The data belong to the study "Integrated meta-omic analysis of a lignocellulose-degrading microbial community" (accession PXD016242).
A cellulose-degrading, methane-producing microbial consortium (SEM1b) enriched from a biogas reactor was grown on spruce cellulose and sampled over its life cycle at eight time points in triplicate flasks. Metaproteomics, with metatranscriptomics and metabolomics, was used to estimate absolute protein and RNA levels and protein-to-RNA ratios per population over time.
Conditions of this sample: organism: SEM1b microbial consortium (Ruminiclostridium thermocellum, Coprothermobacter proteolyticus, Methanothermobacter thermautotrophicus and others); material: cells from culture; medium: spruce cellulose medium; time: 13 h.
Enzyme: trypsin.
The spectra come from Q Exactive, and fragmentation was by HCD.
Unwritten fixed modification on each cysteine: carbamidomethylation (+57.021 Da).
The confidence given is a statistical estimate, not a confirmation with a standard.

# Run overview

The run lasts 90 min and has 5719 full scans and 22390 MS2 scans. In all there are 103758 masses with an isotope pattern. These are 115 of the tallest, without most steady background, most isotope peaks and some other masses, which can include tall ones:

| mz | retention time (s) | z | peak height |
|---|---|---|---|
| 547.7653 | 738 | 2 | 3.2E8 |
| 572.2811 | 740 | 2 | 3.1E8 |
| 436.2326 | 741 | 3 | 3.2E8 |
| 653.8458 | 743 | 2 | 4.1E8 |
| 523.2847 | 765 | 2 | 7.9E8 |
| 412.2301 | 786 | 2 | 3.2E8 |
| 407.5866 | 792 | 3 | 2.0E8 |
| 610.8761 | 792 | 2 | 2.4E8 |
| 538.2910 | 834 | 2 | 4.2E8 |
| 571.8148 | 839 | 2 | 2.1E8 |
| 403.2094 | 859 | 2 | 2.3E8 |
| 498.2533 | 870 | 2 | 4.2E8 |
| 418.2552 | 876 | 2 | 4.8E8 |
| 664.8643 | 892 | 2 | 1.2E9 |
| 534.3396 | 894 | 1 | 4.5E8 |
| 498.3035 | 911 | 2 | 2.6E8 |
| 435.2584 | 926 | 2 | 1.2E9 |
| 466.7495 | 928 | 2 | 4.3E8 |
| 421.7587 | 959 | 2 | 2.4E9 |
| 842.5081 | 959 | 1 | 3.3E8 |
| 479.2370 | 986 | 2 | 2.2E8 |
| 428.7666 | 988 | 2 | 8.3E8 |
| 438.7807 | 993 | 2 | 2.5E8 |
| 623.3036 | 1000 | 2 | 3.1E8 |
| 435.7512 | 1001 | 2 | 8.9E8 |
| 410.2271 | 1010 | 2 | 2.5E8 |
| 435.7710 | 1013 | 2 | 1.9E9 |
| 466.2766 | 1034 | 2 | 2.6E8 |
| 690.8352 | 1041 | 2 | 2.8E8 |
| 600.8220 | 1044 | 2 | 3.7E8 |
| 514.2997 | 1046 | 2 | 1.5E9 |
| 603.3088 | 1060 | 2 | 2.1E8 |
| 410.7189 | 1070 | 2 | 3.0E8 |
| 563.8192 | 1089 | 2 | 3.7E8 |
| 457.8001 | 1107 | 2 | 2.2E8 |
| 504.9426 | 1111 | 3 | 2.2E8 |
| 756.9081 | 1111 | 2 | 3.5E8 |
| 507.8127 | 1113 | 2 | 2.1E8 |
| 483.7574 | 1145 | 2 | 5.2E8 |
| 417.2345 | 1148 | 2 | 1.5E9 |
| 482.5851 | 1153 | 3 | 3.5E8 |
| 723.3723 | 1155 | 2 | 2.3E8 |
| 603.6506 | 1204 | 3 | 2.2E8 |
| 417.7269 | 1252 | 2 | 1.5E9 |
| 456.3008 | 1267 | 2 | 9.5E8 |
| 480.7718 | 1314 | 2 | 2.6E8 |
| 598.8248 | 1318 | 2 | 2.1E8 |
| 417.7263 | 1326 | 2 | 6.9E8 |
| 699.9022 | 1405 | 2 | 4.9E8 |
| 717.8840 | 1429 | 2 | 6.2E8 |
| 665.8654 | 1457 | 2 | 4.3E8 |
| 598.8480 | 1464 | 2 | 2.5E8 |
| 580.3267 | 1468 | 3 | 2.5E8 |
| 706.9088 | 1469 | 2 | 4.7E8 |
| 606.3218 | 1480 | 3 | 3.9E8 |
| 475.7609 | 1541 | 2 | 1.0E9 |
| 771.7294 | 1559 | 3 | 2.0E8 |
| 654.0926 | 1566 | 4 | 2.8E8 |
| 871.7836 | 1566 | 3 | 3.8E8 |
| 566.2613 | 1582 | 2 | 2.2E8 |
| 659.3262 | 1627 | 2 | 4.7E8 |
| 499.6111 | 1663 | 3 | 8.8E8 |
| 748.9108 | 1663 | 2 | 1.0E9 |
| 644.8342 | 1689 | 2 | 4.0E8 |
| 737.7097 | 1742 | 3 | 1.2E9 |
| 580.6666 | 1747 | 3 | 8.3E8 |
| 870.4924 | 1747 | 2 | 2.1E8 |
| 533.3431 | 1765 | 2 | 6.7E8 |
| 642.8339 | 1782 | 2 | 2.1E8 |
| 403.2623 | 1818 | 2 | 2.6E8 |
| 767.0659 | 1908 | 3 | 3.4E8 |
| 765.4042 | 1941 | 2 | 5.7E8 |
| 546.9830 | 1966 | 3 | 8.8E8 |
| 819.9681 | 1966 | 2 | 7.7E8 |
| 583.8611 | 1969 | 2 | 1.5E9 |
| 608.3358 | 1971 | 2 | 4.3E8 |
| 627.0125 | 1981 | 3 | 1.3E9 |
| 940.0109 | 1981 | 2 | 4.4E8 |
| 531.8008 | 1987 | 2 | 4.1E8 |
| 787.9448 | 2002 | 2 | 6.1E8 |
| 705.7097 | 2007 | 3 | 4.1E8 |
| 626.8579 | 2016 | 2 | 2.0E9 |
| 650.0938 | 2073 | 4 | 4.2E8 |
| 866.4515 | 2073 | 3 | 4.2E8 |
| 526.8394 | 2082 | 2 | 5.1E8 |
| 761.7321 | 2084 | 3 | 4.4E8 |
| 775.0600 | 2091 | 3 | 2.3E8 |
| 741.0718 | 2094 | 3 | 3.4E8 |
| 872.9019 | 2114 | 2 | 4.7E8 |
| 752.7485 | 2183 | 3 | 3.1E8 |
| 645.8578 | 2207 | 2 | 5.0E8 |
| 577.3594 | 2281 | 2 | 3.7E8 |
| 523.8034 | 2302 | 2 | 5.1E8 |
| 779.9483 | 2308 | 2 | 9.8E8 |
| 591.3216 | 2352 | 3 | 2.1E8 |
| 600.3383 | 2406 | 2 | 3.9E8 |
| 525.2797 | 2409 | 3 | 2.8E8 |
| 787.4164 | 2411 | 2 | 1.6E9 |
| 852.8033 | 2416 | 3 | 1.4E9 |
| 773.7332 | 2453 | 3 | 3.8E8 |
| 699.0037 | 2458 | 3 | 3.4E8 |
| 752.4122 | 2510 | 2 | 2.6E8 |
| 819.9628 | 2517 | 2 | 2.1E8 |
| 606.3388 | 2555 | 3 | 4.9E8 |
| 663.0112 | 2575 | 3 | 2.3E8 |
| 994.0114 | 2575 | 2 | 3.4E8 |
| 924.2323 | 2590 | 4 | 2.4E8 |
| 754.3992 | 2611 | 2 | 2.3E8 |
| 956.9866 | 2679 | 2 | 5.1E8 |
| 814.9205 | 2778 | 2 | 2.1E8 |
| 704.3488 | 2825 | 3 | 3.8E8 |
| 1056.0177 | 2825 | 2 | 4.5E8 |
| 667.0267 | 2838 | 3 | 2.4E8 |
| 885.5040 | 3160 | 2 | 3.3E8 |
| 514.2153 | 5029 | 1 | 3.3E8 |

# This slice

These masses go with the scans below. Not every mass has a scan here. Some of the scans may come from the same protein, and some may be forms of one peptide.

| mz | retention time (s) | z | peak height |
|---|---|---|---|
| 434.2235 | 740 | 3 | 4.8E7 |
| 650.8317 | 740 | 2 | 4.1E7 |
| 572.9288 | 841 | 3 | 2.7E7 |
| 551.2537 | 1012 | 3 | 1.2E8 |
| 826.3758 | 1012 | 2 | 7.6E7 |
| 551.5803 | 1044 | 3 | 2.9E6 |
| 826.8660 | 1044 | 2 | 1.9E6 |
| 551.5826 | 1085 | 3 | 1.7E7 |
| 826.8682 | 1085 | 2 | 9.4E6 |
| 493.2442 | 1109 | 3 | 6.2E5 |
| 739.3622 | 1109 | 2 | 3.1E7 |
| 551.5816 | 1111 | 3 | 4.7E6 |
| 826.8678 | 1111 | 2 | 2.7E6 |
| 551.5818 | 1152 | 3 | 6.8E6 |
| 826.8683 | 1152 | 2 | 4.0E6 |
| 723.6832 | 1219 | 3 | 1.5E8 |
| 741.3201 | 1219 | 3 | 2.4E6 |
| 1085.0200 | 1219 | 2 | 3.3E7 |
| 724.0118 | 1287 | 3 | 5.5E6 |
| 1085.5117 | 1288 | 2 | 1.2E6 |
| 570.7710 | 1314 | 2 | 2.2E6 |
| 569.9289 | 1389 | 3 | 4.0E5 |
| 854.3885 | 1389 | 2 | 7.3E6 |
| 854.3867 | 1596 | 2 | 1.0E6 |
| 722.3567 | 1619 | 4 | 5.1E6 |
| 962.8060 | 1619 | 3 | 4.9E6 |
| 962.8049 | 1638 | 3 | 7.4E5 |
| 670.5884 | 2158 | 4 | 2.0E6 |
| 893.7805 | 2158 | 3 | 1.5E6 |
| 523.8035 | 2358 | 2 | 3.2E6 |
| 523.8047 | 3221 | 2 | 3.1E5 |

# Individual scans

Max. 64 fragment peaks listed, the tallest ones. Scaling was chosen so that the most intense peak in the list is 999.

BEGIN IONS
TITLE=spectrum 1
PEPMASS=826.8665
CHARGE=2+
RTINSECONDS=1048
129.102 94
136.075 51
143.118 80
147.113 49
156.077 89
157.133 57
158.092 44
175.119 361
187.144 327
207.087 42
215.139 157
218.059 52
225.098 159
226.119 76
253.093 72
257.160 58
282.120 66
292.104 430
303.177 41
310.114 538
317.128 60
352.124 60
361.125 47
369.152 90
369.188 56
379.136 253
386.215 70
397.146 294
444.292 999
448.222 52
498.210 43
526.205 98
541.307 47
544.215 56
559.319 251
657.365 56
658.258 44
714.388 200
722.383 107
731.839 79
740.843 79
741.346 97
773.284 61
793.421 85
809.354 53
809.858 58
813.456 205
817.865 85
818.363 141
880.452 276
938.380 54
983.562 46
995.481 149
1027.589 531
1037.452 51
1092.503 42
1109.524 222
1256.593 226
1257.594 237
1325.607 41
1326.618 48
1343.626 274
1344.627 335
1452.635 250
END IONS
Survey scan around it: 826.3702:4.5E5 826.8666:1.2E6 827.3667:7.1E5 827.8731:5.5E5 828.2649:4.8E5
First choice: GDHSFNDSAYN(deam)GLVR [almost certain]
What each peak is: {"immonium Y": 136.075, "y1-NH3": 158.092, "y1": 175.119, "internal HS-H2O": 207.087, "internal HS": 225.098, "internal DH": 253.093, "y2-NH3": 257.160, "a3": 282.120, "b3-H2O": 292.104, "b3": 310.114, "a4": 369.152, "b4-H2O": 379.136, "b4": 397.146, "y4": 444.292, "b5-H2O": 526.205, "b5": 544.215, "y5": 559.319, "b6": 658.258, "y6": 722.383, "y13-H2O++": 731.839, "y13++": 740.843, "y13++ isotope": 741.346, "b7": 773.284, "y7": 793.421, "prec-H2O++": 817.865, "prec-H2O++ isotope": 818.363, "y8": 880.452, "y9": 995.481, "y10-NH3": 1092.503, "y10": 1109.524, "y11": 1256.593, "y11 isotope": 1257.594, "y12-H2O": 1325.607, "y12-H2O isotope": 1326.618, "y12": 1343.626, "y12 isotope": 1344.627}

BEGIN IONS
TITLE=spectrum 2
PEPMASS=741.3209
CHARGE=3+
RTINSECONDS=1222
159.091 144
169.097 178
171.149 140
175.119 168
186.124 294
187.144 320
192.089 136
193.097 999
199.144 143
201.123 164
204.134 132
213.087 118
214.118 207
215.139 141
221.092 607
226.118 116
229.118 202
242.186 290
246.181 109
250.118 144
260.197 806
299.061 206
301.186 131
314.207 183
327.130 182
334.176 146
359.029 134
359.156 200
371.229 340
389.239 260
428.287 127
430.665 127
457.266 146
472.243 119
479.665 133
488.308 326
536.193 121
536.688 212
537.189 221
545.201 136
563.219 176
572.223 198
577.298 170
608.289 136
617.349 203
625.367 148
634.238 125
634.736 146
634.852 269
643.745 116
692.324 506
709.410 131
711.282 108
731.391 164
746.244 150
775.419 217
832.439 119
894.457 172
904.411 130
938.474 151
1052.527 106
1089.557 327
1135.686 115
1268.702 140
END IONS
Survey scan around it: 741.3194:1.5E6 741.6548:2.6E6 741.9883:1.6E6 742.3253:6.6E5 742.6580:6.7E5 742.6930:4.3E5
First choice: GYIKDDPDNVNYGTEVELK, carrying an iron(III) ion in place of three protons (+52.911 Da) at an undetermined site [highly likely]
What each peak is: {"a2": 193.097, "b2": 221.092, "y2-H2O": 242.186, "y2": 260.197, "b3": 334.176, "internal KDD": 359.156, "y3-H2O": 371.229, "y3": 389.239, "internal IKDD": 472.243, "y4": 488.308, "b5": 577.298, "y5": 617.349, "b6": 692.324, "y7": 775.419, "y8": 938.474, "y9": 1052.527}

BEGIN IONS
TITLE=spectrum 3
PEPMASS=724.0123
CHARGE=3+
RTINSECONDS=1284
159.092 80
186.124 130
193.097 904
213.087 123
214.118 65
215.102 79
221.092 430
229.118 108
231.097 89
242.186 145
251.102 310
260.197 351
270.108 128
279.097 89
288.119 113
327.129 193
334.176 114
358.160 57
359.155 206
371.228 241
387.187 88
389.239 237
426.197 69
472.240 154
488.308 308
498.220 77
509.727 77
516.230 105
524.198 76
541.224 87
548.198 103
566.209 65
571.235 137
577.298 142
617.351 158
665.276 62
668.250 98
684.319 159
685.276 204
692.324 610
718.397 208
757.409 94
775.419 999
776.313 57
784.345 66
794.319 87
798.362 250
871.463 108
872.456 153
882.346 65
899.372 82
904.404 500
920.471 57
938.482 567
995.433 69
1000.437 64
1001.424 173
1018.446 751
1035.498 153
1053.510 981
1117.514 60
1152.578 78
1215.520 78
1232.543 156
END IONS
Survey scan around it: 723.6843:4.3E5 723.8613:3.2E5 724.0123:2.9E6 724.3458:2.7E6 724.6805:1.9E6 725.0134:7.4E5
Relative to scan 2, the neutral mass is about 51.93 Da lighter. Shared peaks include that scan's b5, b6, y2, y3, y4, y5, y7 and y8.
First choice: GYIKDDPDNVN(deam)YGTEVELK [almost certain]
What each peak is: {"internal NV-CO": 186.124, "a2": 193.097, "internal DP": 213.087, "internal NV": 214.118, "internal VN(deam)": 215.102, "b2": 221.092, "internal EV": 229.118, "internal TE": 231.097, "y2-H2O": 242.186, "internal N(deam)Y-CO": 251.102, "y2": 260.197, "internal GTE-H2O": 270.108, "internal N(deam)Y": 279.097, "internal GTE": 288.119, "internal PDN": 327.129, "b3": 334.176, "internal EVE": 358.160, "internal KDD": 359.155, "y3-H2O": 371.228, "internal GTEV": 387.187, "y3": 389.239, "internal PDNV": 426.197, "internal IKDD": 472.240, "y4": 488.308, "b9++": 509.727, "internal PDNVN(deam)": 541.224, "b5": 577.298, "y5": 617.351, "b6": 692.324, "y6": 718.397, "y7-H2O": 757.409, "y7": 775.419, "b8": 904.404, "y8-H2O": 920.471, "y8": 938.482, "b9-H2O": 1000.437, "b9-NH3": 1001.424, "b9": 1018.446, "y9-H2O": 1035.498, "y9": 1053.510, "b10": 1117.514, "y10": 1152.578, "b11-NH3": 1215.520, "b11": 1232.543}

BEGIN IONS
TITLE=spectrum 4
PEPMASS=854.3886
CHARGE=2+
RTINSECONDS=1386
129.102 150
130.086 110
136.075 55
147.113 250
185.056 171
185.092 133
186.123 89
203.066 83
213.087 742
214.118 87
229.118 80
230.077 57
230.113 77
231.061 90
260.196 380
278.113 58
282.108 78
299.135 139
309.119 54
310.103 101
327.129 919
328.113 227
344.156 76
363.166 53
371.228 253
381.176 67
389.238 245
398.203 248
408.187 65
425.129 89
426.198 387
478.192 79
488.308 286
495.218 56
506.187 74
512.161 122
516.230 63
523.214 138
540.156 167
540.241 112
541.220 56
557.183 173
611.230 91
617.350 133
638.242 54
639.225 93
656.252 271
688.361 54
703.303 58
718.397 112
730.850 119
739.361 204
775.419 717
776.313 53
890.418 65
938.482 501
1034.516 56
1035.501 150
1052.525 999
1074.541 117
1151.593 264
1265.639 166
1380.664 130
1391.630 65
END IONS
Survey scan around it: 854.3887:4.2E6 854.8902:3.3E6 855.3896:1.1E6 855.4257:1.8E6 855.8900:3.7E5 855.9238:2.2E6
Against scan 3, this peptide measures about 462.25 Da lighter. The peaks in common include scan 3's y2, y3, y4, y5, y6, y7 and y8.
First choice: DDPDNVNYGTEVELK [almost certain]
What each peak is: {"y1-H2O": 129.102, "y1-NH3": 130.086, "immonium Y": 136.075, "y1": 147.113, "internal DP-CO": 185.092, "internal NV-CO": 186.123, "a2": 203.066, "internal DP": 213.087, "internal NV": 214.118, "internal EV": 229.118, "internal DN": 230.077, "b2": 231.061, "y2": 260.196, "internal NY": 278.113, "b3-H2O": 310.103, "internal PDN": 327.129, "b3": 328.113, "y3-H2O": 371.228, "y3": 389.238, "b4-H2O": 425.129, "internal PDNV": 426.198, "y4": 488.308, "b5-NH3": 540.156, "internal PDNVN": 540.241, "b5": 557.183, "y5": 617.350, "b6-H2O": 638.242, "b6-NH3": 639.225, "b6": 656.252, "internal PDNVNY": 703.303, "y6": 718.397, "y13-NH3++": 730.850, "y13++": 739.361, "y7": 775.419, "y8": 938.482, "y9-H2O": 1034.516, "y9-NH3": 1035.501, "y9": 1052.525, "y10": 1151.593, "y11": 1265.639, "y12": 1380.664}

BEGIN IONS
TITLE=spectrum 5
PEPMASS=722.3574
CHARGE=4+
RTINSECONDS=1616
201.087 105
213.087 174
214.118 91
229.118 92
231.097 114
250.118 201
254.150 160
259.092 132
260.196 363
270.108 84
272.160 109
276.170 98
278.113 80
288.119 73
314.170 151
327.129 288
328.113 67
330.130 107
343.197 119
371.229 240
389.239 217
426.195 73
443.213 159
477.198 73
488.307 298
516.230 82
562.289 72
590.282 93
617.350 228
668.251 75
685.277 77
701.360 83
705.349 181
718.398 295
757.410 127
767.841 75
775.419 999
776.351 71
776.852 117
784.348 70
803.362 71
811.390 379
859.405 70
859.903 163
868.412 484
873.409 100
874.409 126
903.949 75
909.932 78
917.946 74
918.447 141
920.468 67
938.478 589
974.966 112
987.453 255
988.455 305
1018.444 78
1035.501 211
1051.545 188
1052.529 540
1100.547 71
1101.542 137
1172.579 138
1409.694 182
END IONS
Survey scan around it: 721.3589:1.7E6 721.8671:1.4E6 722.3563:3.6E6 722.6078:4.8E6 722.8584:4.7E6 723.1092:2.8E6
Relative to scan 4, the neutral mass is about 1178.64 Da heavier. The peaks in common include scan 4's y2, y3, y4, y5, y6, y7 and y9. Shifted by that mass: scan 4's b2 to 1409.694 (b12 here).
First choice: LAEEFKGYIKDDPDNVNYGTEVELK [almost certain]
What each peak is: {"internal AE": 201.087, "internal DP": 213.087, "internal NV": 214.118, "internal EV": 229.118, "internal TE": 231.097, "internal NY-CO": 250.118, "internal EE": 259.092, "y2": 260.196, "internal GTE-H2O": 270.108, "internal FK": 276.170, "internal NY": 278.113, "internal GTE": 288.119, "b3": 314.170, "internal PDN": 327.129, "internal DDP": 328.113, "internal AEE": 330.130, "y3-H2O": 371.229, "y3": 389.239, "internal PDNV": 426.195, "b4": 443.213, "internal AEEF": 477.198, "y4": 488.307, "a5": 562.289, "b5": 590.282, "y5": 617.350, "b12++": 705.349, "y6": 718.398, "y7-H2O": 757.410, "y7": 775.419, "b14++": 811.390, "b15-H2O++": 859.405, "b15-NH3++": 859.903, "b15++": 868.412, "b16++": 917.946, "b16++ isotope": 918.447, "b17++": 974.966, "y9-NH3": 1035.501, "b9": 1051.545, "y9": 1052.529, "b12": 1409.694}
Likely co-fragmented peptide: GTIAINGDYISYR, charge 2, m/z 721.87; its peaks: b3 272.160, b4 343.197, y5 701.360, y7 873.409, y8 987.453

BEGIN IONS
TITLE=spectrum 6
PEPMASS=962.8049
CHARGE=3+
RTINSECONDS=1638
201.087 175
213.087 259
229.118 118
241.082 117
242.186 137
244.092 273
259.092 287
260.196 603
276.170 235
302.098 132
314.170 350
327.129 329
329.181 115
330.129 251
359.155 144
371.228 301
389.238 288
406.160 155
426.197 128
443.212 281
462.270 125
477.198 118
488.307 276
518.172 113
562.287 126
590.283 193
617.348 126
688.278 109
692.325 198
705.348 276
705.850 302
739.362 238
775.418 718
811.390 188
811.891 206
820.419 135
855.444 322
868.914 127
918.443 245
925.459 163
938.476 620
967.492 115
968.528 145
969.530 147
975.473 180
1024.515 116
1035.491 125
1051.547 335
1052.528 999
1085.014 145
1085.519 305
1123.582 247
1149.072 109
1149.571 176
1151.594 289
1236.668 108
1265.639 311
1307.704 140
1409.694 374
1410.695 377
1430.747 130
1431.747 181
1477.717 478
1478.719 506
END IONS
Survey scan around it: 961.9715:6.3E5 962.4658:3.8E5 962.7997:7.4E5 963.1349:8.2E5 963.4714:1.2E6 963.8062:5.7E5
The same neutral mass as scan 5, in a different charge state and at about the same time. Recurring here: that scan's b12++, b14++, y2, y3, y4, y5, y7 and y9.
First choice: LAEEFKGYIKDDPDNVNYGTEVELK [almost certain]
What each peak is: {"internal AE": 201.087, "internal DP": 213.087, "internal EV": 229.118, "internal EE-H2O": 241.082, "y2-H2O": 242.186, "internal EE": 259.092, "y2": 260.196, "internal FK": 276.170, "b3": 314.170, "internal PDN": 327.129, "internal AEE": 330.129, "internal KDD": 359.155, "y3-H2O": 371.228, "y3": 389.238, "internal EEF": 406.160, "internal PDNV": 426.197, "b4": 443.212, "internal KGYI": 462.270, "internal AEEF": 477.198, "y4": 488.307, "a5": 562.287, "b5": 590.283, "y5": 617.348, "b12++": 705.348, "b12++ isotope": 705.850, "y13++": 739.362, "y7": 775.418, "b14++": 811.390, "b14++ isotope": 811.891, "y16++": 918.443, "y9-NH3": 1035.491, "b9": 1051.547, "y9": 1052.528, "b19++": 1085.014, "b19++ isotope": 1085.519, "y20++": 1149.072, "y20++ isotope": 1149.571, "y10": 1151.594, "y11": 1265.639, "b12": 1409.694, "b12 isotope": 1410.695, "y13": 1477.717, "y13 isotope": 1478.719}

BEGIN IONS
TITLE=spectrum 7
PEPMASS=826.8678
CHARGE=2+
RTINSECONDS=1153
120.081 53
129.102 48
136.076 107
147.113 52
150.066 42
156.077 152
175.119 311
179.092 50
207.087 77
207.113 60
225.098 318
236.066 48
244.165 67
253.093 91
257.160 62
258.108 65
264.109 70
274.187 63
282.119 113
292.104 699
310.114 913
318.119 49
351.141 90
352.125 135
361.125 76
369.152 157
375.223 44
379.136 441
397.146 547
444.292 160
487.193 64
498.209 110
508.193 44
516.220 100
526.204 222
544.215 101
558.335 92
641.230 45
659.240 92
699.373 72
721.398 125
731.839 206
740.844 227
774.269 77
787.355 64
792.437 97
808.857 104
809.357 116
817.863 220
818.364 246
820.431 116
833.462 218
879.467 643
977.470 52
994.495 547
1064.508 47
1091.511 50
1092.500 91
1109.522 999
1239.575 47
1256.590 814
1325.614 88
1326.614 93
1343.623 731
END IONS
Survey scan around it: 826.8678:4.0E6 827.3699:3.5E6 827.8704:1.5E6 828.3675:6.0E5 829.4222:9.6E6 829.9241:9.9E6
The same precursor as scan 1, but 2 min later. A modification may sit on another residue here, which would move the fragments between the two sites. Recurring here: scan 1's b4, b5, y1, y4, y10, y11, y12 and y13++.
First choice: GDHSFN(deam)DSAYNGLVR [almost certain]
What each peak is: {"immonium F": 120.081, "immonium Y": 136.076, "y1": 175.119, "internal HS-H2O": 207.087, "internal HS": 225.098, "internal DH": 253.093, "y2-NH3": 257.160, "y2": 274.187, "a3": 282.119, "b3-H2O": 292.104, "b3": 310.114, "a4": 369.152, "b4-H2O": 379.136, "b4": 397.146, "y4": 444.292, "internal DHSF": 487.193, "a5": 516.220, "b5-H2O": 526.204, "b5": 544.215, "y5": 558.335, "b6-H2O": 641.230, "b6": 659.240, "y6": 721.398, "y13-H2O++": 731.839, "y13++": 740.844, "b7": 774.269, "y7": 792.437, "prec-H2O++": 817.863, "prec-H2O++ isotope": 818.364, "y8": 879.467, "y9-NH3": 977.470, "y9": 994.495, "y10-H2O": 1091.511, "y10-NH3": 1092.500, "y10": 1109.522, "y11": 1256.590, "y12-H2O": 1325.614, "y12-H2O isotope": 1326.614, "y12": 1343.623}

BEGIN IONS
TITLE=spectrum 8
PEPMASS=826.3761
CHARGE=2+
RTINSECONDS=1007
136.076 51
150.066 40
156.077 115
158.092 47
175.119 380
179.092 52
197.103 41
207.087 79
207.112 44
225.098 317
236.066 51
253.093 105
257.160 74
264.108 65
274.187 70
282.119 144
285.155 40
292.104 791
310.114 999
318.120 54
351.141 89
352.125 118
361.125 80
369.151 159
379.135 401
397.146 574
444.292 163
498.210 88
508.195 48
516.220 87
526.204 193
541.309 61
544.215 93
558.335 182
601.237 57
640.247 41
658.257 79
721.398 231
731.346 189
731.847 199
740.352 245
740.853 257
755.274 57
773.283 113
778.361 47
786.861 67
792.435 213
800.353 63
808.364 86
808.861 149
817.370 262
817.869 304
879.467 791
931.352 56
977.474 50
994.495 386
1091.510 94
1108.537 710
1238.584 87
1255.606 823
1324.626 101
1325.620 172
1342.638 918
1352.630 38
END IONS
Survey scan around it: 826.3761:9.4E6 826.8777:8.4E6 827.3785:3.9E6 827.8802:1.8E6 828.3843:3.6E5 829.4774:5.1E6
Compared with scan 1, this peptide measures about 0.98 Da lighter. Shared peaks include scan 1's b3, b4, b5, b6, b7, y1 and y4. Moved by the same mass: that scan's y5 to 558.335, y6 to 721.398, y7 to 792.435, y8 to 879.467, y9 to 994.495.
First choice: GDHSFNDSAYNGLVR [almost certain]
What each peak is: {"immonium Y": 136.076, "y1-NH3": 158.092, "y1": 175.119, "internal HS-CO": 197.103, "internal HS-H2O": 207.087, "internal HS": 225.098, "internal DH": 253.093, "y2-NH3": 257.160, "y2": 274.187, "a3": 282.119, "internal NGL": 285.155, "b3-H2O": 292.104, "b3": 310.114, "a4": 369.151, "b4-H2O": 379.135, "b4": 397.146, "y4": 444.292, "a5": 516.220, "b5-H2O": 526.204, "y5-NH3": 541.309, "b5": 544.215, "y5": 558.335, "b6-H2O": 640.247, "b6": 658.257, "y6": 721.398, "y13-H2O++": 731.346, "y13-H2O++ isotope": 731.847, "y13++": 740.352, "y13++ isotope": 740.853, "b7-H2O": 755.274, "b7": 773.283, "y7": 792.435, "prec-H2O++": 817.370, "prec-NH3++": 817.869, "y8": 879.467, "b9": 931.352, "y9-NH3": 977.474, "y9": 994.495, "y10-NH3": 1091.510, "y10": 1108.537, "y11-NH3": 1238.584, "y11": 1255.606, "y12-H2O": 1324.626, "y12-NH3": 1325.620, "y12": 1342.638}

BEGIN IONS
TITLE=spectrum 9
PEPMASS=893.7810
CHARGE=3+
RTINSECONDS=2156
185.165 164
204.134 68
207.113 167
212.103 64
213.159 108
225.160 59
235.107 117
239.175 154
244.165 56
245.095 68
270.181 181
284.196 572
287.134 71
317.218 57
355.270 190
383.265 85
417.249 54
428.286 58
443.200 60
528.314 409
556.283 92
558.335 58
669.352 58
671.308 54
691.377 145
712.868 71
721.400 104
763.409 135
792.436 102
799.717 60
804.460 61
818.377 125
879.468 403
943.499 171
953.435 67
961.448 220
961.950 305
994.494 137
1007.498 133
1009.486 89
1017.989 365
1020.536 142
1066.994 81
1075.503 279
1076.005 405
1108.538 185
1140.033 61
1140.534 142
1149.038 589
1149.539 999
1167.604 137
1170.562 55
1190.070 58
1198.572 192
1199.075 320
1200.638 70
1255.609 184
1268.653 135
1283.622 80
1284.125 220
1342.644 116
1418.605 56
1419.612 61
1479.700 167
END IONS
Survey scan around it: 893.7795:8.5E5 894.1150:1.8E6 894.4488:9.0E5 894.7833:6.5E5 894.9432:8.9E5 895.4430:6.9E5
Relative to scan 8, the neutral mass is about 1027.58 Da heavier. Shared peaks include that scan's y5, y6, y7, y8, y9, y10, y11 and y12.
First choice: IGLVFDIGGRGDHSFNDSAYNGLVR [almost certain]
What each peak is: {"internal LV-CO": 185.165, "internal SF-CO": 207.113, "internal LV": 213.159, "internal SF": 235.107, "internal GLV": 270.181, "b3": 284.196, "a4": 355.270, "b4": 383.265, "internal GLVF": 417.249, "y5": 558.335, "b13++": 669.352, "b14++": 712.868, "y6": 721.400, "y7": 792.436, "y8": 879.468, "y18++": 961.448, "y18++ isotope": 961.950, "y9": 994.494, "y19-NH3++": 1009.486, "y19++": 1017.989, "y20-NH3++": 1066.994, "y20++": 1075.503, "y20++ isotope": 1076.005, "y10": 1108.538, "y21-H2O++": 1140.033, "y21-NH3++": 1140.534, "y21++": 1149.038, "y21++ isotope": 1149.539, "y22++": 1198.572, "y22++ isotope": 1199.075, "b12": 1200.638, "y11": 1255.609, "y24++": 1283.622, "y24++ isotope": 1284.125, "y12": 1342.644, "y13": 1479.700}

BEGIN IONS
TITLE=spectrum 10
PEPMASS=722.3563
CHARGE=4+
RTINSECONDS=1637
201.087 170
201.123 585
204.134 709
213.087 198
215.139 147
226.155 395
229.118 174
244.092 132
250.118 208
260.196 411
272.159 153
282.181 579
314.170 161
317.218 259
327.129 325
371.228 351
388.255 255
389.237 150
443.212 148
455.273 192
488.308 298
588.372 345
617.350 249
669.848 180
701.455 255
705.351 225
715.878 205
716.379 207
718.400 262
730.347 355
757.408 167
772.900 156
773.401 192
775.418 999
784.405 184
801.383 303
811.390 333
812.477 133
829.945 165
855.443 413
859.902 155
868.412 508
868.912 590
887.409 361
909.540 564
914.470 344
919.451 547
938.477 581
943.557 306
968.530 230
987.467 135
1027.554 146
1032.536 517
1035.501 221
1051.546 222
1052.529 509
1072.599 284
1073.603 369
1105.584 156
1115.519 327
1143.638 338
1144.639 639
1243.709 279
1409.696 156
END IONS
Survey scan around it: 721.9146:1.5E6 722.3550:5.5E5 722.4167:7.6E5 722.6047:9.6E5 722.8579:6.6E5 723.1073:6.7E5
Same neutral mass as scan 6, at another charge and at about the same time. The peaks in common include scan 6's b12++, b14++, y2, y3, y4, y5, y7 and y9.
First choice: LAEEFKGYIKDDPDNVNYGTEVELK [almost certain]
What each peak is: {"y2": 260.196, "b3": 314.170, "internal PDN": 327.129, "y3-H2O": 371.228, "y3": 389.237, "b4": 443.212, "y4": 488.308, "y5": 617.350, "b12++": 705.351, "y6": 718.400, "y7-H2O": 757.408, "y7": 775.418, "b14++": 811.390, "b15-NH3++": 859.902, "b15++": 868.412, "b15++ isotope": 868.912, "y9-NH3": 1035.501, "b9": 1051.546, "y9": 1052.529, "b12": 1409.696}
Likely co-fragmented peptide: GNVFILAPNDGTAR, charge 2, m/z 722.88; its peaks: y7 730.347, y8 801.383, y9 914.470, y10 1027.554

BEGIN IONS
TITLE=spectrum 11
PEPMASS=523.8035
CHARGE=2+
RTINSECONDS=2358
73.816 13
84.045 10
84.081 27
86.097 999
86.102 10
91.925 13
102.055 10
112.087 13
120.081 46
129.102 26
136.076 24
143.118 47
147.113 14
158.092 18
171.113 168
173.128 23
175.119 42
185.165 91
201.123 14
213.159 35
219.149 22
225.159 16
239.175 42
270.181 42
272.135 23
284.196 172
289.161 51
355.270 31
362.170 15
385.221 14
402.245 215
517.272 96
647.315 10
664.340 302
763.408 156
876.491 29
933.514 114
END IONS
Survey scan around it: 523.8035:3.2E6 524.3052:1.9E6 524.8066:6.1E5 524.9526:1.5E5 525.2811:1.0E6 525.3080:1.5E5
First choice: IGLVFDIGGR [almost certain]
What each peak is: {"immonium L/I": 86.097, "immonium R-NH3": 112.087, "immonium F": 120.081, "a2": 143.118, "y1-NH3": 158.092, "b2": 171.113, "y1": 175.119, "internal LV-CO": 185.165, "internal LV": 213.159, "internal GLV": 270.181, "y3-NH3": 272.135, "b3": 284.196, "y3": 289.161, "internal VFD": 362.170, "y4-NH3": 385.221, "y4": 402.245, "y5": 517.272, "y6-NH3": 647.315, "y6": 664.340, "y7": 763.408, "y8": 876.491, "y9": 933.514}

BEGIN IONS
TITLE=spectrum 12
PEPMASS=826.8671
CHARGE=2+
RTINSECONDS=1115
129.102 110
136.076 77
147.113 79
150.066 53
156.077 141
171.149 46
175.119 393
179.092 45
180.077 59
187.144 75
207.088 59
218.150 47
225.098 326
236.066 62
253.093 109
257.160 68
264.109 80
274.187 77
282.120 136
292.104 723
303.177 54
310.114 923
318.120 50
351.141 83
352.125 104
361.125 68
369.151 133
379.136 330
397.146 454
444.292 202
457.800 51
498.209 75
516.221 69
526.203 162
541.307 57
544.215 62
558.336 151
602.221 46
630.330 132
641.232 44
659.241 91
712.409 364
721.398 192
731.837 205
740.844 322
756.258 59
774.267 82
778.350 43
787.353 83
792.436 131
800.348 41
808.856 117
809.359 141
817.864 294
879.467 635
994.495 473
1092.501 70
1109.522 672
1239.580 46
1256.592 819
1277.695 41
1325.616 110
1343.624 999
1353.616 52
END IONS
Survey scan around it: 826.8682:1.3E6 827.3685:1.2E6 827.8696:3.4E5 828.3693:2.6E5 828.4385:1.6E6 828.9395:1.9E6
The same precursor as scan 1. A modification may sit on another residue here, which would move the fragments between the two sites. The peaks in common include scan 1's b4, b5, y1, y4, y10, y11, y12 and y13++.
First choice: GDHSFN(deam)DSAYNGLVR [almost certain]
What each peak is: {"immonium Y": 136.076, "y1": 175.119, "internal HS-H2O": 207.088, "internal HS": 225.098, "internal DH": 253.093, "y2-NH3": 257.160, "y2": 274.187, "a3": 282.120, "b3-H2O": 292.104, "b3": 310.114, "a4": 369.151, "b4-H2O": 379.136, "b4": 397.146, "y4": 444.292, "a5": 516.221, "b5-H2O": 526.203, "y5-NH3": 541.307, "b5": 544.215, "y5": 558.336, "b6-H2O": 641.232, "b6": 659.241, "y6": 721.398, "y13-H2O++": 731.837, "y13++": 740.844, "b7-H2O": 756.258, "b7": 774.267, "y7": 792.436, "prec-H2O++": 817.864, "y8": 879.467, "y9": 994.495, "y10-NH3": 1092.501, "y10": 1109.522, "y11": 1256.592, "y12-H2O": 1325.616, "y12": 1343.624}

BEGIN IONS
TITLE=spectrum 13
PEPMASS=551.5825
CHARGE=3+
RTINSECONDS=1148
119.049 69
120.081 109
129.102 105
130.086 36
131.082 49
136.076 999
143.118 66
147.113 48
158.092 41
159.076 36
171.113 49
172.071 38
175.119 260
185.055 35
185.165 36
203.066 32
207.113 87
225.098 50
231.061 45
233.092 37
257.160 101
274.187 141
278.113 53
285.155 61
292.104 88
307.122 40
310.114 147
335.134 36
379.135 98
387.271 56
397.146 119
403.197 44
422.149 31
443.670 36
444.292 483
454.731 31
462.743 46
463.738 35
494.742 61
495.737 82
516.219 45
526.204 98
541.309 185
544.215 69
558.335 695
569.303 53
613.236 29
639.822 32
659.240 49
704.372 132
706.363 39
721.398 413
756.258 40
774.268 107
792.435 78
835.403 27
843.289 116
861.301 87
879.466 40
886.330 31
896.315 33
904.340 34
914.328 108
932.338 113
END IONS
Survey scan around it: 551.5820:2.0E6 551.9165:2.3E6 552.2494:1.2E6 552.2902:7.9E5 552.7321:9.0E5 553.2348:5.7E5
Same neutral mass as scan 7, in a different charge state and at about the same time. Shared peaks include that scan's b7, y1, y2, y4, y5, y6, y7 and y8.
First choice: GDHSFN(deam)DSAYNGLVR [almost certain]
What each peak is: {"immonium F": 120.081, "internal SA-CO": 131.082, "immonium Y": 136.076, "internal GL-CO": 143.118, "y1-NH3": 158.092, "internal SA": 159.076, "internal GL": 171.113, "internal NG": 172.071, "y1": 175.119, "internal DS-H2O": 185.055, "internal DS": 203.066, "internal HS": 225.098, "internal N(deam)D": 231.061, "y2-NH3": 257.160, "y2": 274.187, "internal YN": 278.113, "internal NGL": 285.155, "b3-H2O": 292.104, "b3": 310.114, "internal YNG": 335.134, "b4-H2O": 379.135, "y3": 387.271, "b4": 397.146, "b8-H2O++": 422.149, "y4": 444.292, "a5": 516.219, "b5-H2O": 526.204, "y5-NH3": 541.309, "b5": 544.215, "y5": 558.335, "b6": 659.240, "y6-NH3": 704.372, "y6": 721.398, "b7-H2O": 756.258, "b7": 774.268, "y7": 792.435, "b8-H2O": 843.289, "b8": 861.301, "y8": 879.466, "a9": 904.340, "b9-H2O": 914.328, "b9": 932.338}

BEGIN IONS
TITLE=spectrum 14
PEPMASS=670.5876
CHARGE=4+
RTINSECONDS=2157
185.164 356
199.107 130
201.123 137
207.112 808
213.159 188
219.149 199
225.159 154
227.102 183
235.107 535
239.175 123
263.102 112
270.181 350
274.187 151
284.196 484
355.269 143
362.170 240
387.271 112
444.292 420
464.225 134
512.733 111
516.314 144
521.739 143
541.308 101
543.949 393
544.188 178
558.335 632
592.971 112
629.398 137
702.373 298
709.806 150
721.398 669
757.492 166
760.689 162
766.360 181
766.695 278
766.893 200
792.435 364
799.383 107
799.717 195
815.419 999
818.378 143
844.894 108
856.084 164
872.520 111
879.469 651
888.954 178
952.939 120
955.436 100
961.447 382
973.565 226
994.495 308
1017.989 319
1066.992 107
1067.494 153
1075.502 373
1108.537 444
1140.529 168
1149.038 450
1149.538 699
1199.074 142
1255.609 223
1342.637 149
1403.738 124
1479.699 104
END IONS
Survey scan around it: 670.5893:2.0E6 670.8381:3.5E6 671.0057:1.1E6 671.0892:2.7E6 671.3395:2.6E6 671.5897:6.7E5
Same neutral mass as scan 9, at another charge and at about the same time. The peaks in common include that scan's y10, y11, y12, y13, y18++, y19++, y20++ and y21++.
First choice: IGLVFDIGGRGDHSFNDSAYNGLVR [almost certain]
What each peak is: {"internal LV-CO": 185.164, "internal SF-CO": 207.112, "internal LV": 213.159, "internal SF": 235.107, "internal FD": 263.102, "internal GLV": 270.181, "y2": 274.187, "b3": 284.196, "internal VFD": 362.170, "y3": 387.271, "y4": 444.292, "y5-NH3": 541.308, "y5": 558.335, "y6": 721.398, "y21+++": 766.360, "y21+++ isotope": 766.695, "y7": 792.435, "y22+++": 799.383, "y22+++ isotope": 799.717, "y24+++": 856.084, "y8": 879.469, "y18-NH3++": 952.939, "y18++": 961.447, "y9": 994.495, "y19++": 1017.989, "y20-NH3++": 1066.992, "y20-NH3++ isotope": 1067.494, "y20++": 1075.502, "y10": 1108.537, "y21-NH3++": 1140.529, "y21++": 1149.038, "y21++ isotope": 1149.538, "y11": 1255.609, "y12": 1342.637, "y13": 1479.699}

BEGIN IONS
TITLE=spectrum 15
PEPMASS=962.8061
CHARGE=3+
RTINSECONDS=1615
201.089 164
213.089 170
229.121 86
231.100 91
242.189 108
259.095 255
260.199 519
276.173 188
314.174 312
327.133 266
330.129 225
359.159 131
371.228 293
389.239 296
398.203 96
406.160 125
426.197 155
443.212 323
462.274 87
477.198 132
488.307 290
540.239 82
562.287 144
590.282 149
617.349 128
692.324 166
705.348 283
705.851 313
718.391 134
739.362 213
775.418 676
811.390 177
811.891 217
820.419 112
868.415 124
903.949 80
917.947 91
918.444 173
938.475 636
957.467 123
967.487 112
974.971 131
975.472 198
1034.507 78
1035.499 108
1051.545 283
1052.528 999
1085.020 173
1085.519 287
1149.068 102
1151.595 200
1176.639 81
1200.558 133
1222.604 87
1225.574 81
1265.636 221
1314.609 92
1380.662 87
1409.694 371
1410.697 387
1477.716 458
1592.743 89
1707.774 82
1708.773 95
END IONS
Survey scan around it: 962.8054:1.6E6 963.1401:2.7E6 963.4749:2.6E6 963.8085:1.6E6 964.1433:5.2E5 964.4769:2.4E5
The same neutral mass as scan 10, at another charge and at about the same time. Recurring here: that scan's b15++, y2, y3, y4, y5, y6, y7 and y9.
First choice: LAEEFKGYIKDDPDNVNYGTEVELK [almost certain]
What each peak is: {"y2-H2O": 242.189, "y2": 260.199, "b3": 314.174, "internal PDN": 327.133, "internal AEE": 330.129, "internal KDD": 359.159, "y3-H2O": 371.228, "y3": 389.239, "internal EEF": 406.160, "internal PDNV": 426.197, "b4": 443.212, "internal KGYI": 462.274, "internal AEEF": 477.198, "y4": 488.307, "internal PDNVN": 540.239, "a5": 562.287, "b5": 590.282, "y5": 617.349, "b12++": 705.348, "b12++ isotope": 705.851, "y6": 718.391, "y13++": 739.362, "y7": 775.418, "b14++": 811.390, "b14++ isotope": 811.891, "b15++": 868.415, "b16++": 917.947, "y16++": 918.444, "b17++": 974.971, "b17++ isotope": 975.472, "b9-NH3": 1034.507, "y9-NH3": 1035.499, "b9": 1051.545, "y9": 1052.528, "b19++": 1085.020, "b19++ isotope": 1085.519, "y20++": 1149.068, "y10": 1151.595, "y21++": 1222.604, "y11": 1265.636, "y12": 1380.662, "b12": 1409.694, "b12 isotope": 1410.697, "y13": 1477.716, "y14": 1592.743, "y15": 1707.774, "y15 isotope": 1708.773}

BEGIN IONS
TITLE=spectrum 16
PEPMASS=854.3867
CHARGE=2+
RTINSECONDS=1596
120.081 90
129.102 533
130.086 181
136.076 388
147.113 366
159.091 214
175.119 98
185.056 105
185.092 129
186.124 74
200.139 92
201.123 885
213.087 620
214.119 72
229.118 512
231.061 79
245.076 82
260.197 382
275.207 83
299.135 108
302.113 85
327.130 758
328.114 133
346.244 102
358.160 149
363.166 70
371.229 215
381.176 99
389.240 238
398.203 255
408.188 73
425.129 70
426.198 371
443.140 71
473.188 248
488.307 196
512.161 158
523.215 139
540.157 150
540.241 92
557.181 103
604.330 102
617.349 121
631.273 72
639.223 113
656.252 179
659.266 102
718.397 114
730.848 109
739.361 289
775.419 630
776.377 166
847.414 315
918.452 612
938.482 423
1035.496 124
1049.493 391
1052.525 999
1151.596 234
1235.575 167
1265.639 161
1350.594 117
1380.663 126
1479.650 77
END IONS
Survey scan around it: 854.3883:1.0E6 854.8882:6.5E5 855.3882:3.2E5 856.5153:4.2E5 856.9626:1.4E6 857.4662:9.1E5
Same precursor as scan 4, but 3 min later. Recurring here: scan 4's y6, y7, y8, y9, y10, y11, y12 and y13++.
First choice: DDPDNVNYGTEVELK [almost certain]
What each peak is: {"y1-H2O": 129.102, "y1-NH3": 130.086, "immonium Y": 136.076, "y1": 147.113, "internal DP-CO": 185.092, "internal NV-CO": 186.124, "internal EV-CO": 201.123, "internal DP": 213.087, "internal NV": 214.119, "internal EV": 229.118, "b2": 231.061, "y2": 260.197, "internal PDN": 327.130, "b3": 328.114, "internal EVE": 358.160, "y3-H2O": 371.229, "y3": 389.240, "b4-H2O": 425.129, "internal PDNV": 426.198, "b4": 443.140, "y4": 488.307, "b5-NH3": 540.157, "internal PDNVN": 540.241, "b5": 557.181, "y5": 617.349, "b6-NH3": 639.223, "b6": 656.252, "y6": 718.397, "y13-NH3++": 730.848, "y13++": 739.361, "y7": 775.419, "y8": 938.482, "y9-NH3": 1035.496, "y9": 1052.525, "y10": 1151.596, "y11": 1265.639, "y12": 1380.663}

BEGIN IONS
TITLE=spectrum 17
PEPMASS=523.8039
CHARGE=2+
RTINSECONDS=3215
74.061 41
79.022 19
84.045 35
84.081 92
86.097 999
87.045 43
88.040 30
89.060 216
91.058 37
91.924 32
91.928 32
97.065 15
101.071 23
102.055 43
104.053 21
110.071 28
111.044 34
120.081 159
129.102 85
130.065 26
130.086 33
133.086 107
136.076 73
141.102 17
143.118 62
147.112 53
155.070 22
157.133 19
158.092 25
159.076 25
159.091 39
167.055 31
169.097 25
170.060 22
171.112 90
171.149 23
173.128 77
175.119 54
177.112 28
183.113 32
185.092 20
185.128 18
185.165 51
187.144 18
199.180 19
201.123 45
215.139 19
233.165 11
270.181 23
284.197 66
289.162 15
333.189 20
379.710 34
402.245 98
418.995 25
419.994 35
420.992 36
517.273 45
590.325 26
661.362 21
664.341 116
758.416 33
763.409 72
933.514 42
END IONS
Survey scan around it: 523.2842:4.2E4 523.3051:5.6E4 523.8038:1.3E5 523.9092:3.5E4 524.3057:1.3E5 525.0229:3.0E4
The same precursor as scan 11, but 14 min later. Shared peaks include that scan's b3, y1, y3, y4, y5, y6, y7 and y9.
First choice: IGLVFDIGGR [almost certain]
What each peak is: {"immonium L/I": 86.097, "immonium D": 88.040, "immonium F": 120.081, "a2": 143.118, "y1-NH3": 158.092, "b2": 171.112, "y1": 175.119, "internal GLV": 270.181, "b3": 284.197, "y3": 289.162, "y4": 402.245, "y5": 517.273, "y6": 664.341, "y7": 763.409, "y9": 933.514}

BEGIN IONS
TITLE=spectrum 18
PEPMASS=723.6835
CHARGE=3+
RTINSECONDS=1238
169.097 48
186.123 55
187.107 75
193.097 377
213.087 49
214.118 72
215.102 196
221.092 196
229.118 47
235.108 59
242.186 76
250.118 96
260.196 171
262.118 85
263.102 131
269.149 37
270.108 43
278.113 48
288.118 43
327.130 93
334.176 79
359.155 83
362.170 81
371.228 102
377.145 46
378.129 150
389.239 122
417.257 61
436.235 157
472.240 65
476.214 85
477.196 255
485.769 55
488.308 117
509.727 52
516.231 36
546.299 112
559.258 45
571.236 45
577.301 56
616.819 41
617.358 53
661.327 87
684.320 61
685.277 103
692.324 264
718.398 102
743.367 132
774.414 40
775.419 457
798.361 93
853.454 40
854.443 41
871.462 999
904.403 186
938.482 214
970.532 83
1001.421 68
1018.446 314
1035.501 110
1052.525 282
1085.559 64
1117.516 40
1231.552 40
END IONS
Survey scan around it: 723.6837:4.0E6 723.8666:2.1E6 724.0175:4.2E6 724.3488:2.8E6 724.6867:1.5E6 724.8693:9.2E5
Against scan 3, this peptide measures about 0.99 Da lighter. Recurring here: scan 3's b9++, b10, y2, y3, y4, y6, y7 and y8. Shifted by that mass: scan 3's b11 to 1231.552, y9 to 1052.525.
First choice: GYIKDDPDNVNYGTEVELK [almost certain]
What each peak is: {"internal NV-CO": 186.123, "a2": 193.097, "internal DP": 213.087, "internal NV": 214.118, "b2": 221.092, "internal EV": 229.118, "y2-H2O": 242.186, "internal NY-CO": 250.118, "y2": 260.196, "internal GTE-H2O": 270.108, "internal NY": 278.113, "internal GTE": 288.118, "internal PDN": 327.130, "b3": 334.176, "internal KDD": 359.155, "y3-H2O": 371.228, "y3": 389.239, "internal IKDD": 472.240, "y4": 488.308, "b9++": 509.727, "b10++": 559.258, "b5": 577.301, "b6": 692.324, "y6": 718.398, "y7": 775.419, "b8": 904.403, "y8": 938.482, "b9-NH3": 1001.421, "b9": 1018.446, "y9-NH3": 1035.501, "y9": 1052.525, "b10": 1117.516, "b11": 1231.552}

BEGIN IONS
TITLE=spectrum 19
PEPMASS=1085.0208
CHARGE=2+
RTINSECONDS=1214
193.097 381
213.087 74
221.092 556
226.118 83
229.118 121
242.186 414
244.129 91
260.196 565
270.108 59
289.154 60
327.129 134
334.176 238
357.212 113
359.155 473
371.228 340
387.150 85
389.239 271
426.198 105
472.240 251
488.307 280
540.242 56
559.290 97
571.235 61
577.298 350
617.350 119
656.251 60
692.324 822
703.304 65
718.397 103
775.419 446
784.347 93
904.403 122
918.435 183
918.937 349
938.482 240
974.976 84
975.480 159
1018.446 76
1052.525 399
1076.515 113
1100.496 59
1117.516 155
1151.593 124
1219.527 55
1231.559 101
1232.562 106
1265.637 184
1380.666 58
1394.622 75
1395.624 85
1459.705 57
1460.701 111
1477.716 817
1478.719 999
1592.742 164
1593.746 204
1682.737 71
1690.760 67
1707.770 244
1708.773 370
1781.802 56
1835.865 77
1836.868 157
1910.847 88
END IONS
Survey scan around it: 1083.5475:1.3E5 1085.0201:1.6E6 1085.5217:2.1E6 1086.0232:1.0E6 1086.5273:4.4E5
Same neutral mass as scan 18, in a different charge state and at about the same time. The peaks in common include that scan's b11, y2, y3, y4, y6, y7, y8 and y9.
First choice: GYIKDDPDNVNYGTEVELK [almost certain]
What each peak is: {"a2": 193.097, "internal DP": 213.087, "b2": 221.092, "internal EV": 229.118, "y2-H2O": 242.186, "internal KD": 244.129, "y2": 260.196, "internal PDN": 327.129, "b3": 334.176, "internal IKD": 357.212, "internal KDD": 359.155, "y3-H2O": 371.228, "y3": 389.239, "internal PDNV": 426.198, "internal IKDD": 472.240, "y4": 488.307, "internal PDNVN": 540.242, "b5-H2O": 559.290, "b5": 577.298, "y5": 617.350, "b6": 692.324, "internal PDNVNY": 703.304, "y6": 718.397, "y7": 775.419, "b8": 904.403, "y16++": 918.435, "y16++ isotope": 918.937, "y8": 938.482, "y17++": 974.976, "y17++ isotope": 975.480, "b9": 1018.446, "y9": 1052.525, "prec-NH3++": 1076.515, "b10-NH3": 1100.496, "b10": 1117.516, "y10": 1151.593, "b11": 1231.559, "b11 isotope": 1232.562, "y11": 1265.637, "y12": 1380.666, "b12": 1394.622, "b12 isotope": 1395.624, "y13-H2O": 1459.705, "y13-NH3": 1460.701, "y13": 1477.716, "y13 isotope": 1478.719, "y14": 1592.742, "y14 isotope": 1593.746, "y15": 1707.770, "y15 isotope": 1708.773, "y16": 1835.865, "y16 isotope": 1836.868}

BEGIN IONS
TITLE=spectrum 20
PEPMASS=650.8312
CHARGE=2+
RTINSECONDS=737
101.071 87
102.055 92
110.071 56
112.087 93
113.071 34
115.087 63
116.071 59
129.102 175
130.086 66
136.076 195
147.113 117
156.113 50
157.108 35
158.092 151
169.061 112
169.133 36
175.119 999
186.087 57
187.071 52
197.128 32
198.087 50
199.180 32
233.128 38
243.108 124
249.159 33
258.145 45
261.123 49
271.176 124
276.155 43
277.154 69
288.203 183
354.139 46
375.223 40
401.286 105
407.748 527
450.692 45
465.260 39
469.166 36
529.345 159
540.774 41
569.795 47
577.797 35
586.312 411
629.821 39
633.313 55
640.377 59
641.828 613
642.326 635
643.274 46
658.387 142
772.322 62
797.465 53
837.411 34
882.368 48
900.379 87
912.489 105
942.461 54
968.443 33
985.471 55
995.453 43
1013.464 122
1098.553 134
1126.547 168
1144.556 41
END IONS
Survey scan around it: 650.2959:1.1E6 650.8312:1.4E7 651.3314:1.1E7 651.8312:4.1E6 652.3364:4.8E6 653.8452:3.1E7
First choice: EGGQDREQLLR [almost certain]
What each peak is: {"immonium Q": 101.071, "a1": 102.055, "immonium R-NH3": 112.087, "y1-H2O": 157.108, "y1-NH3": 158.092, "b2-H2O": 169.061, "y1": 175.119, "internal GQ": 186.087, "b2": 187.071, "internal GGQ": 243.108, "y2-NH3": 271.176, "y2": 288.203, "b4-H2O": 354.139, "y3": 401.286, "y6++": 407.748, "b8++": 450.692, "y7++": 465.260, "b5-H2O": 469.166, "y4": 529.345, "y10-NH3++": 577.797, "y10++": 586.312, "y5-H2O": 640.377, "prec-H2O++": 641.828, "prec-NH3++": 642.326, "b6": 643.274, "y5": 658.387, "b7": 772.322, "y6-NH3": 797.465, "b8-H2O": 882.368, "b8": 900.379, "y7-NH3": 912.489, "a9": 985.471, "b9-H2O": 995.453, "b9": 1013.464, "a10": 1098.553, "b10": 1126.547}

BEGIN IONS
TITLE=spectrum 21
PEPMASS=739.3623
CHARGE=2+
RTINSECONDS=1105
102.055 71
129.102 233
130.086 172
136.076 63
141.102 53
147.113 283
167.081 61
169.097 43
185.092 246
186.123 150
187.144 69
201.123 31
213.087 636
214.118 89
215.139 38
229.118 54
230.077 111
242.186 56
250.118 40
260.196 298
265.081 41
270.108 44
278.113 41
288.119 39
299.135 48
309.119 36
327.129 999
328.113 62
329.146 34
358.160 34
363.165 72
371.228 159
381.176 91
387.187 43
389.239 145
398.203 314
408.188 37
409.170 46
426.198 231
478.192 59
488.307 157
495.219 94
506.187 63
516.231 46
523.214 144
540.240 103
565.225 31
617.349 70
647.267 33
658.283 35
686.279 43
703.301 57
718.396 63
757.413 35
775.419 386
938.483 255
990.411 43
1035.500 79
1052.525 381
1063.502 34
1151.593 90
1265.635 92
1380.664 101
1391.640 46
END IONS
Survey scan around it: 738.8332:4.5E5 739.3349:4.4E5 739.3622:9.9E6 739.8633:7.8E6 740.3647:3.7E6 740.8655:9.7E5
Relative to scan 16, the neutral mass is about 230.05 Da lighter. Shared peaks include that scan's y5, y6, y7, y8, y9, y10, y11 and y12. Shifted by that mass: that scan's b4 to 213.087 (b2 here), b5 to 327.129 (b3 here), b6 to 426.198 (b4 here).
First choice: PDNVNYGTEVELK [almost certain]
What each peak is: {"immonium E": 102.055, "y1-H2O": 129.102, "y1-NH3": 130.086, "immonium Y": 136.076, "y1": 147.113, "a2": 185.092, "internal NV-CO": 186.123, "internal EV-CO": 201.123, "b2": 213.087, "internal NV": 214.118, "internal EV": 229.118, "internal DN": 230.077, "y2-H2O": 242.186, "internal NY-CO": 250.118, "y2": 260.196, "internal GTE-H2O": 270.108, "internal NY": 278.113, "internal GTE": 288.119, "a3": 299.135, "b3-H2O": 309.119, "b3": 327.129, "internal DNV": 329.146, "internal EVE": 358.160, "y3-H2O": 371.228, "internal GTEV": 387.187, "y3": 389.239, "a4": 398.203, "b4-H2O": 408.188, "b4-NH3": 409.170, "b4": 426.198, "y4": 488.307, "b5-NH3": 523.214, "b5": 540.240, "y5": 617.349, "b6-NH3": 686.279, "b6": 703.301, "y6": 718.396, "y7-H2O": 757.413, "y7": 775.419, "y8": 938.483, "b9": 990.411, "y9-NH3": 1035.500, "y9": 1052.525, "y10": 1151.593, "y11": 1265.635, "y12": 1380.664}

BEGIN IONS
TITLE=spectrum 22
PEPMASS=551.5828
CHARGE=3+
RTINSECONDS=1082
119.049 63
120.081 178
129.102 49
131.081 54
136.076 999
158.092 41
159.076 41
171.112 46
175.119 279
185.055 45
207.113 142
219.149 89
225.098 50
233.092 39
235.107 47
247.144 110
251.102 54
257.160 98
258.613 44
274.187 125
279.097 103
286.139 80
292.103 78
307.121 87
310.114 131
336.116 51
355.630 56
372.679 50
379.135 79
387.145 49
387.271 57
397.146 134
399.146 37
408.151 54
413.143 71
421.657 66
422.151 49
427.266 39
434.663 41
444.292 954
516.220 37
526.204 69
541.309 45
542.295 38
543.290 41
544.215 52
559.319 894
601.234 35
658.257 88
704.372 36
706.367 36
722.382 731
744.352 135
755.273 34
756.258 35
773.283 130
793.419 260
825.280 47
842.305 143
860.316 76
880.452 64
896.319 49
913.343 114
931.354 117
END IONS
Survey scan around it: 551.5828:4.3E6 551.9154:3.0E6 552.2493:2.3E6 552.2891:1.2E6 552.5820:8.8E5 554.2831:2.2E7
Same precursor as scan 13. A modification may sit on another residue here, which would move the fragments between the two sites. Shared peaks include that scan's b3, b4, b5, y1, y2, y3 and y4.
First choice: GDHSFNDSAYN(deam)GLVR [almost certain]
What each peak is: {"immonium F": 120.081, "internal SA-CO": 131.081, "immonium Y": 136.076, "y1-NH3": 158.092, "internal SA": 159.076, "internal GL": 171.112, "y1": 175.119, "internal SF-CO": 207.113, "internal HS": 225.098, "internal SF": 235.107, "internal YN(deam)-CO": 251.102, "y2-NH3": 257.160, "y2": 274.187, "internal YN(deam)": 279.097, "internal N(deam)GL": 286.139, "b3-H2O": 292.103, "b3": 310.114, "internal YN(deam)G": 336.116, "b4-H2O": 379.135, "b7++": 387.145, "y3": 387.271, "b4": 397.146, "b8-H2O++": 421.657, "b8-NH3++": 422.151, "y4-NH3": 427.266, "y4": 444.292, "a5": 516.220, "b5-H2O": 526.204, "y5-NH3": 542.295, "b5": 544.215, "y5": 559.319, "b6": 658.257, "y6": 722.382, "b7-H2O": 755.273, "b7-NH3": 756.258, "b7": 773.283, "y7": 793.419, "b8-H2O": 842.305, "b8": 860.316, "y8": 880.452, "b9-H2O": 913.343, "b9": 931.354}

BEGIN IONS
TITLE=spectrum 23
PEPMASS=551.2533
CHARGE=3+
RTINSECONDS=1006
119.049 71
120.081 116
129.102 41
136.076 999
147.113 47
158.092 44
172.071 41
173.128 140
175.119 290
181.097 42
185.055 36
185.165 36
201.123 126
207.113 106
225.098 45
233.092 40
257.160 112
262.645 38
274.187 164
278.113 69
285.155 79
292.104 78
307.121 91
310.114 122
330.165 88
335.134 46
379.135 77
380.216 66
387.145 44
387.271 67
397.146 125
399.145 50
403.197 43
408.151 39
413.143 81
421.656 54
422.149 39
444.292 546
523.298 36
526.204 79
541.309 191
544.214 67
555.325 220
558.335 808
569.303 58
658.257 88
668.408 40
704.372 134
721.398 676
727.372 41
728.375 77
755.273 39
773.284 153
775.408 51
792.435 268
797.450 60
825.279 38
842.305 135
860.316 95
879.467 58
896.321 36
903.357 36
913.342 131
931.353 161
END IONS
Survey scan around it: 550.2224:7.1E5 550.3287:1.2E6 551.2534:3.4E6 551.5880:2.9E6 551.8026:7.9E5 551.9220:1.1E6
The same neutral mass as scan 8, at another charge and at about the same time. Shared peaks include that scan's b9, y1, y2, y4, y5, y6, y7 and y8.
First choice: GDHSFNDSAYNGLVR [almost certain]
What each peak is: {"immonium F": 120.081, "immonium Y": 136.076, "y1-NH3": 158.092, "internal NG": 172.071, "y1": 175.119, "internal HS": 225.098, "y2-NH3": 257.160, "y2": 274.187, "internal YN": 278.113, "internal NGL": 285.155, "b3-H2O": 292.104, "b3": 310.114, "internal YNG": 335.134, "b4-H2O": 379.135, "b7++": 387.145, "y3": 387.271, "b4": 397.146, "b8-H2O++": 421.656, "b8-NH3++": 422.149, "y4": 444.292, "b5-H2O": 526.204, "y5-NH3": 541.309, "b5": 544.214, "y5": 558.335, "b6": 658.257, "y6-NH3": 704.372, "y6": 721.398, "b7-H2O": 755.273, "b7": 773.284, "y7-NH3": 775.408, "y7": 792.435, "b8-H2O": 842.305, "b8": 860.316, "y8": 879.467, "a9": 903.357, "b9-H2O": 913.342, "b9": 931.353}

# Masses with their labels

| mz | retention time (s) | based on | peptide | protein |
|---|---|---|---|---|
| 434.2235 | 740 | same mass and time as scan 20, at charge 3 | EGGQDREQLLR | Basic membrane protein family protein (B5Y8V0) |
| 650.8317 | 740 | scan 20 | EGGQDREQLLR | Basic membrane protein family protein (B5Y8V0) |
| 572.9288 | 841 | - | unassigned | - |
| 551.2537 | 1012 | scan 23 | GDHSFNDSAYNGLVR | Basic membrane protein family protein (B5Y8V0) |
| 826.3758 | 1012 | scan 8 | GDHSFNDSAYNGLVR | Basic membrane protein family protein (B5Y8V0) |
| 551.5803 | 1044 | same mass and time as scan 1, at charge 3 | GDHSFNDSAYN(deam)GLVR | Basic membrane protein family protein (B5Y8V0) |
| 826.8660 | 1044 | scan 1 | GDHSFNDSAYN(deam)GLVR | Basic membrane protein family protein (B5Y8V0) |
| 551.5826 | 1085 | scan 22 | GDHSFNDSAYN(deam)GLVR | Basic membrane protein family protein (B5Y8V0) |
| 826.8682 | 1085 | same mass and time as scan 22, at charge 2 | GDHSFNDSAYN(deam)GLVR | Basic membrane protein family protein (B5Y8V0) |
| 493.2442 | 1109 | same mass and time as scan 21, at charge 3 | PDNVNYGTEVELK | Basic membrane protein family protein (B5Y8V0) |
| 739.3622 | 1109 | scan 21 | PDNVNYGTEVELK | Basic membrane protein family protein (B5Y8V0) |
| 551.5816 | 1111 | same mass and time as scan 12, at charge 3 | GDHSFN(deam)DSAYNGLVR | Basic membrane protein family protein (B5Y8V0) |
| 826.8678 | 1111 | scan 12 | GDHSFN(deam)DSAYNGLVR | Basic membrane protein family protein (B5Y8V0) |
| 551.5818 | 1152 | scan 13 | GDHSFN(deam)DSAYNGLVR | Basic membrane protein family protein (B5Y8V0) |
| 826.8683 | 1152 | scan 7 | GDHSFN(deam)DSAYNGLVR | Basic membrane protein family protein (B5Y8V0) |
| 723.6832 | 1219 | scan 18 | GYIKDDPDNVNYGTEVELK | Basic membrane protein family protein (B5Y8V0) |
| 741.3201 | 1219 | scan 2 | GYIKDDPDNVNYGTEVELK with an iron(III) ion in place of three protons (+52.911 Da) (unlocalised) | Basic membrane protein family protein (B5Y8V0) |
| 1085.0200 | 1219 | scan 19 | GYIKDDPDNVNYGTEVELK | Basic membrane protein family protein (B5Y8V0) |
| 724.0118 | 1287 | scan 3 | GYIKDDPDNVN(deam)YGTEVELK | Basic membrane protein family protein (B5Y8V0) |
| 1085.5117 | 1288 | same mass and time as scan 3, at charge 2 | GYIKDDPDNVN(deam)YGTEVELK | Basic membrane protein family protein (B5Y8V0) |
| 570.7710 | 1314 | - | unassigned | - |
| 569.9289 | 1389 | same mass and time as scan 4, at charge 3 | DDPDNVNYGTEVELK | Basic membrane protein family protein (B5Y8V0) |
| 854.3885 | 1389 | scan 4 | DDPDNVNYGTEVELK | Basic membrane protein family protein (B5Y8V0) |
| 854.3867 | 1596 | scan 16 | DDPDNVNYGTEVELK | Basic membrane protein family protein (B5Y8V0) |
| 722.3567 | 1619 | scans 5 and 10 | LAEEFKGYIKDDPDNVNYGTEVELK | Basic membrane protein family protein (B5Y8V0) |
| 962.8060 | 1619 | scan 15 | LAEEFKGYIKDDPDNVNYGTEVELK | Basic membrane protein family protein (B5Y8V0) |
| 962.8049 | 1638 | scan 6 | LAEEFKGYIKDDPDNVNYGTEVELK | Basic membrane protein family protein (B5Y8V0) |
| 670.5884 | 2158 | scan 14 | IGLVFDIGGRGDHSFNDSAYNGLVR | Basic membrane protein family protein (B5Y8V0) |
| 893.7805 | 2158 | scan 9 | IGLVFDIGGRGDHSFNDSAYNGLVR | Basic membrane protein family protein (B5Y8V0) |
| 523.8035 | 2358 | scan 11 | IGLVFDIGGR | Basic membrane protein family protein (B5Y8V0) |
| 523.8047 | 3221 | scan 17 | IGLVFDIGGR | Basic membrane protein family protein (B5Y8V0) |

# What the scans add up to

- Scans 1, 2, 3, 4, 5, 6, 7, 8, 9, 10, 11, 12, 13, 14, 15, 16, 17, 18, 19, 20, 21, 22 and 23: 8 peptides of Basic membrane protein family protein (COPRO5265_0859, B5Y8V0, Coprothermobacter proteolyticus). These scans cover residues 37-86 and 92-102 of its 383 residues.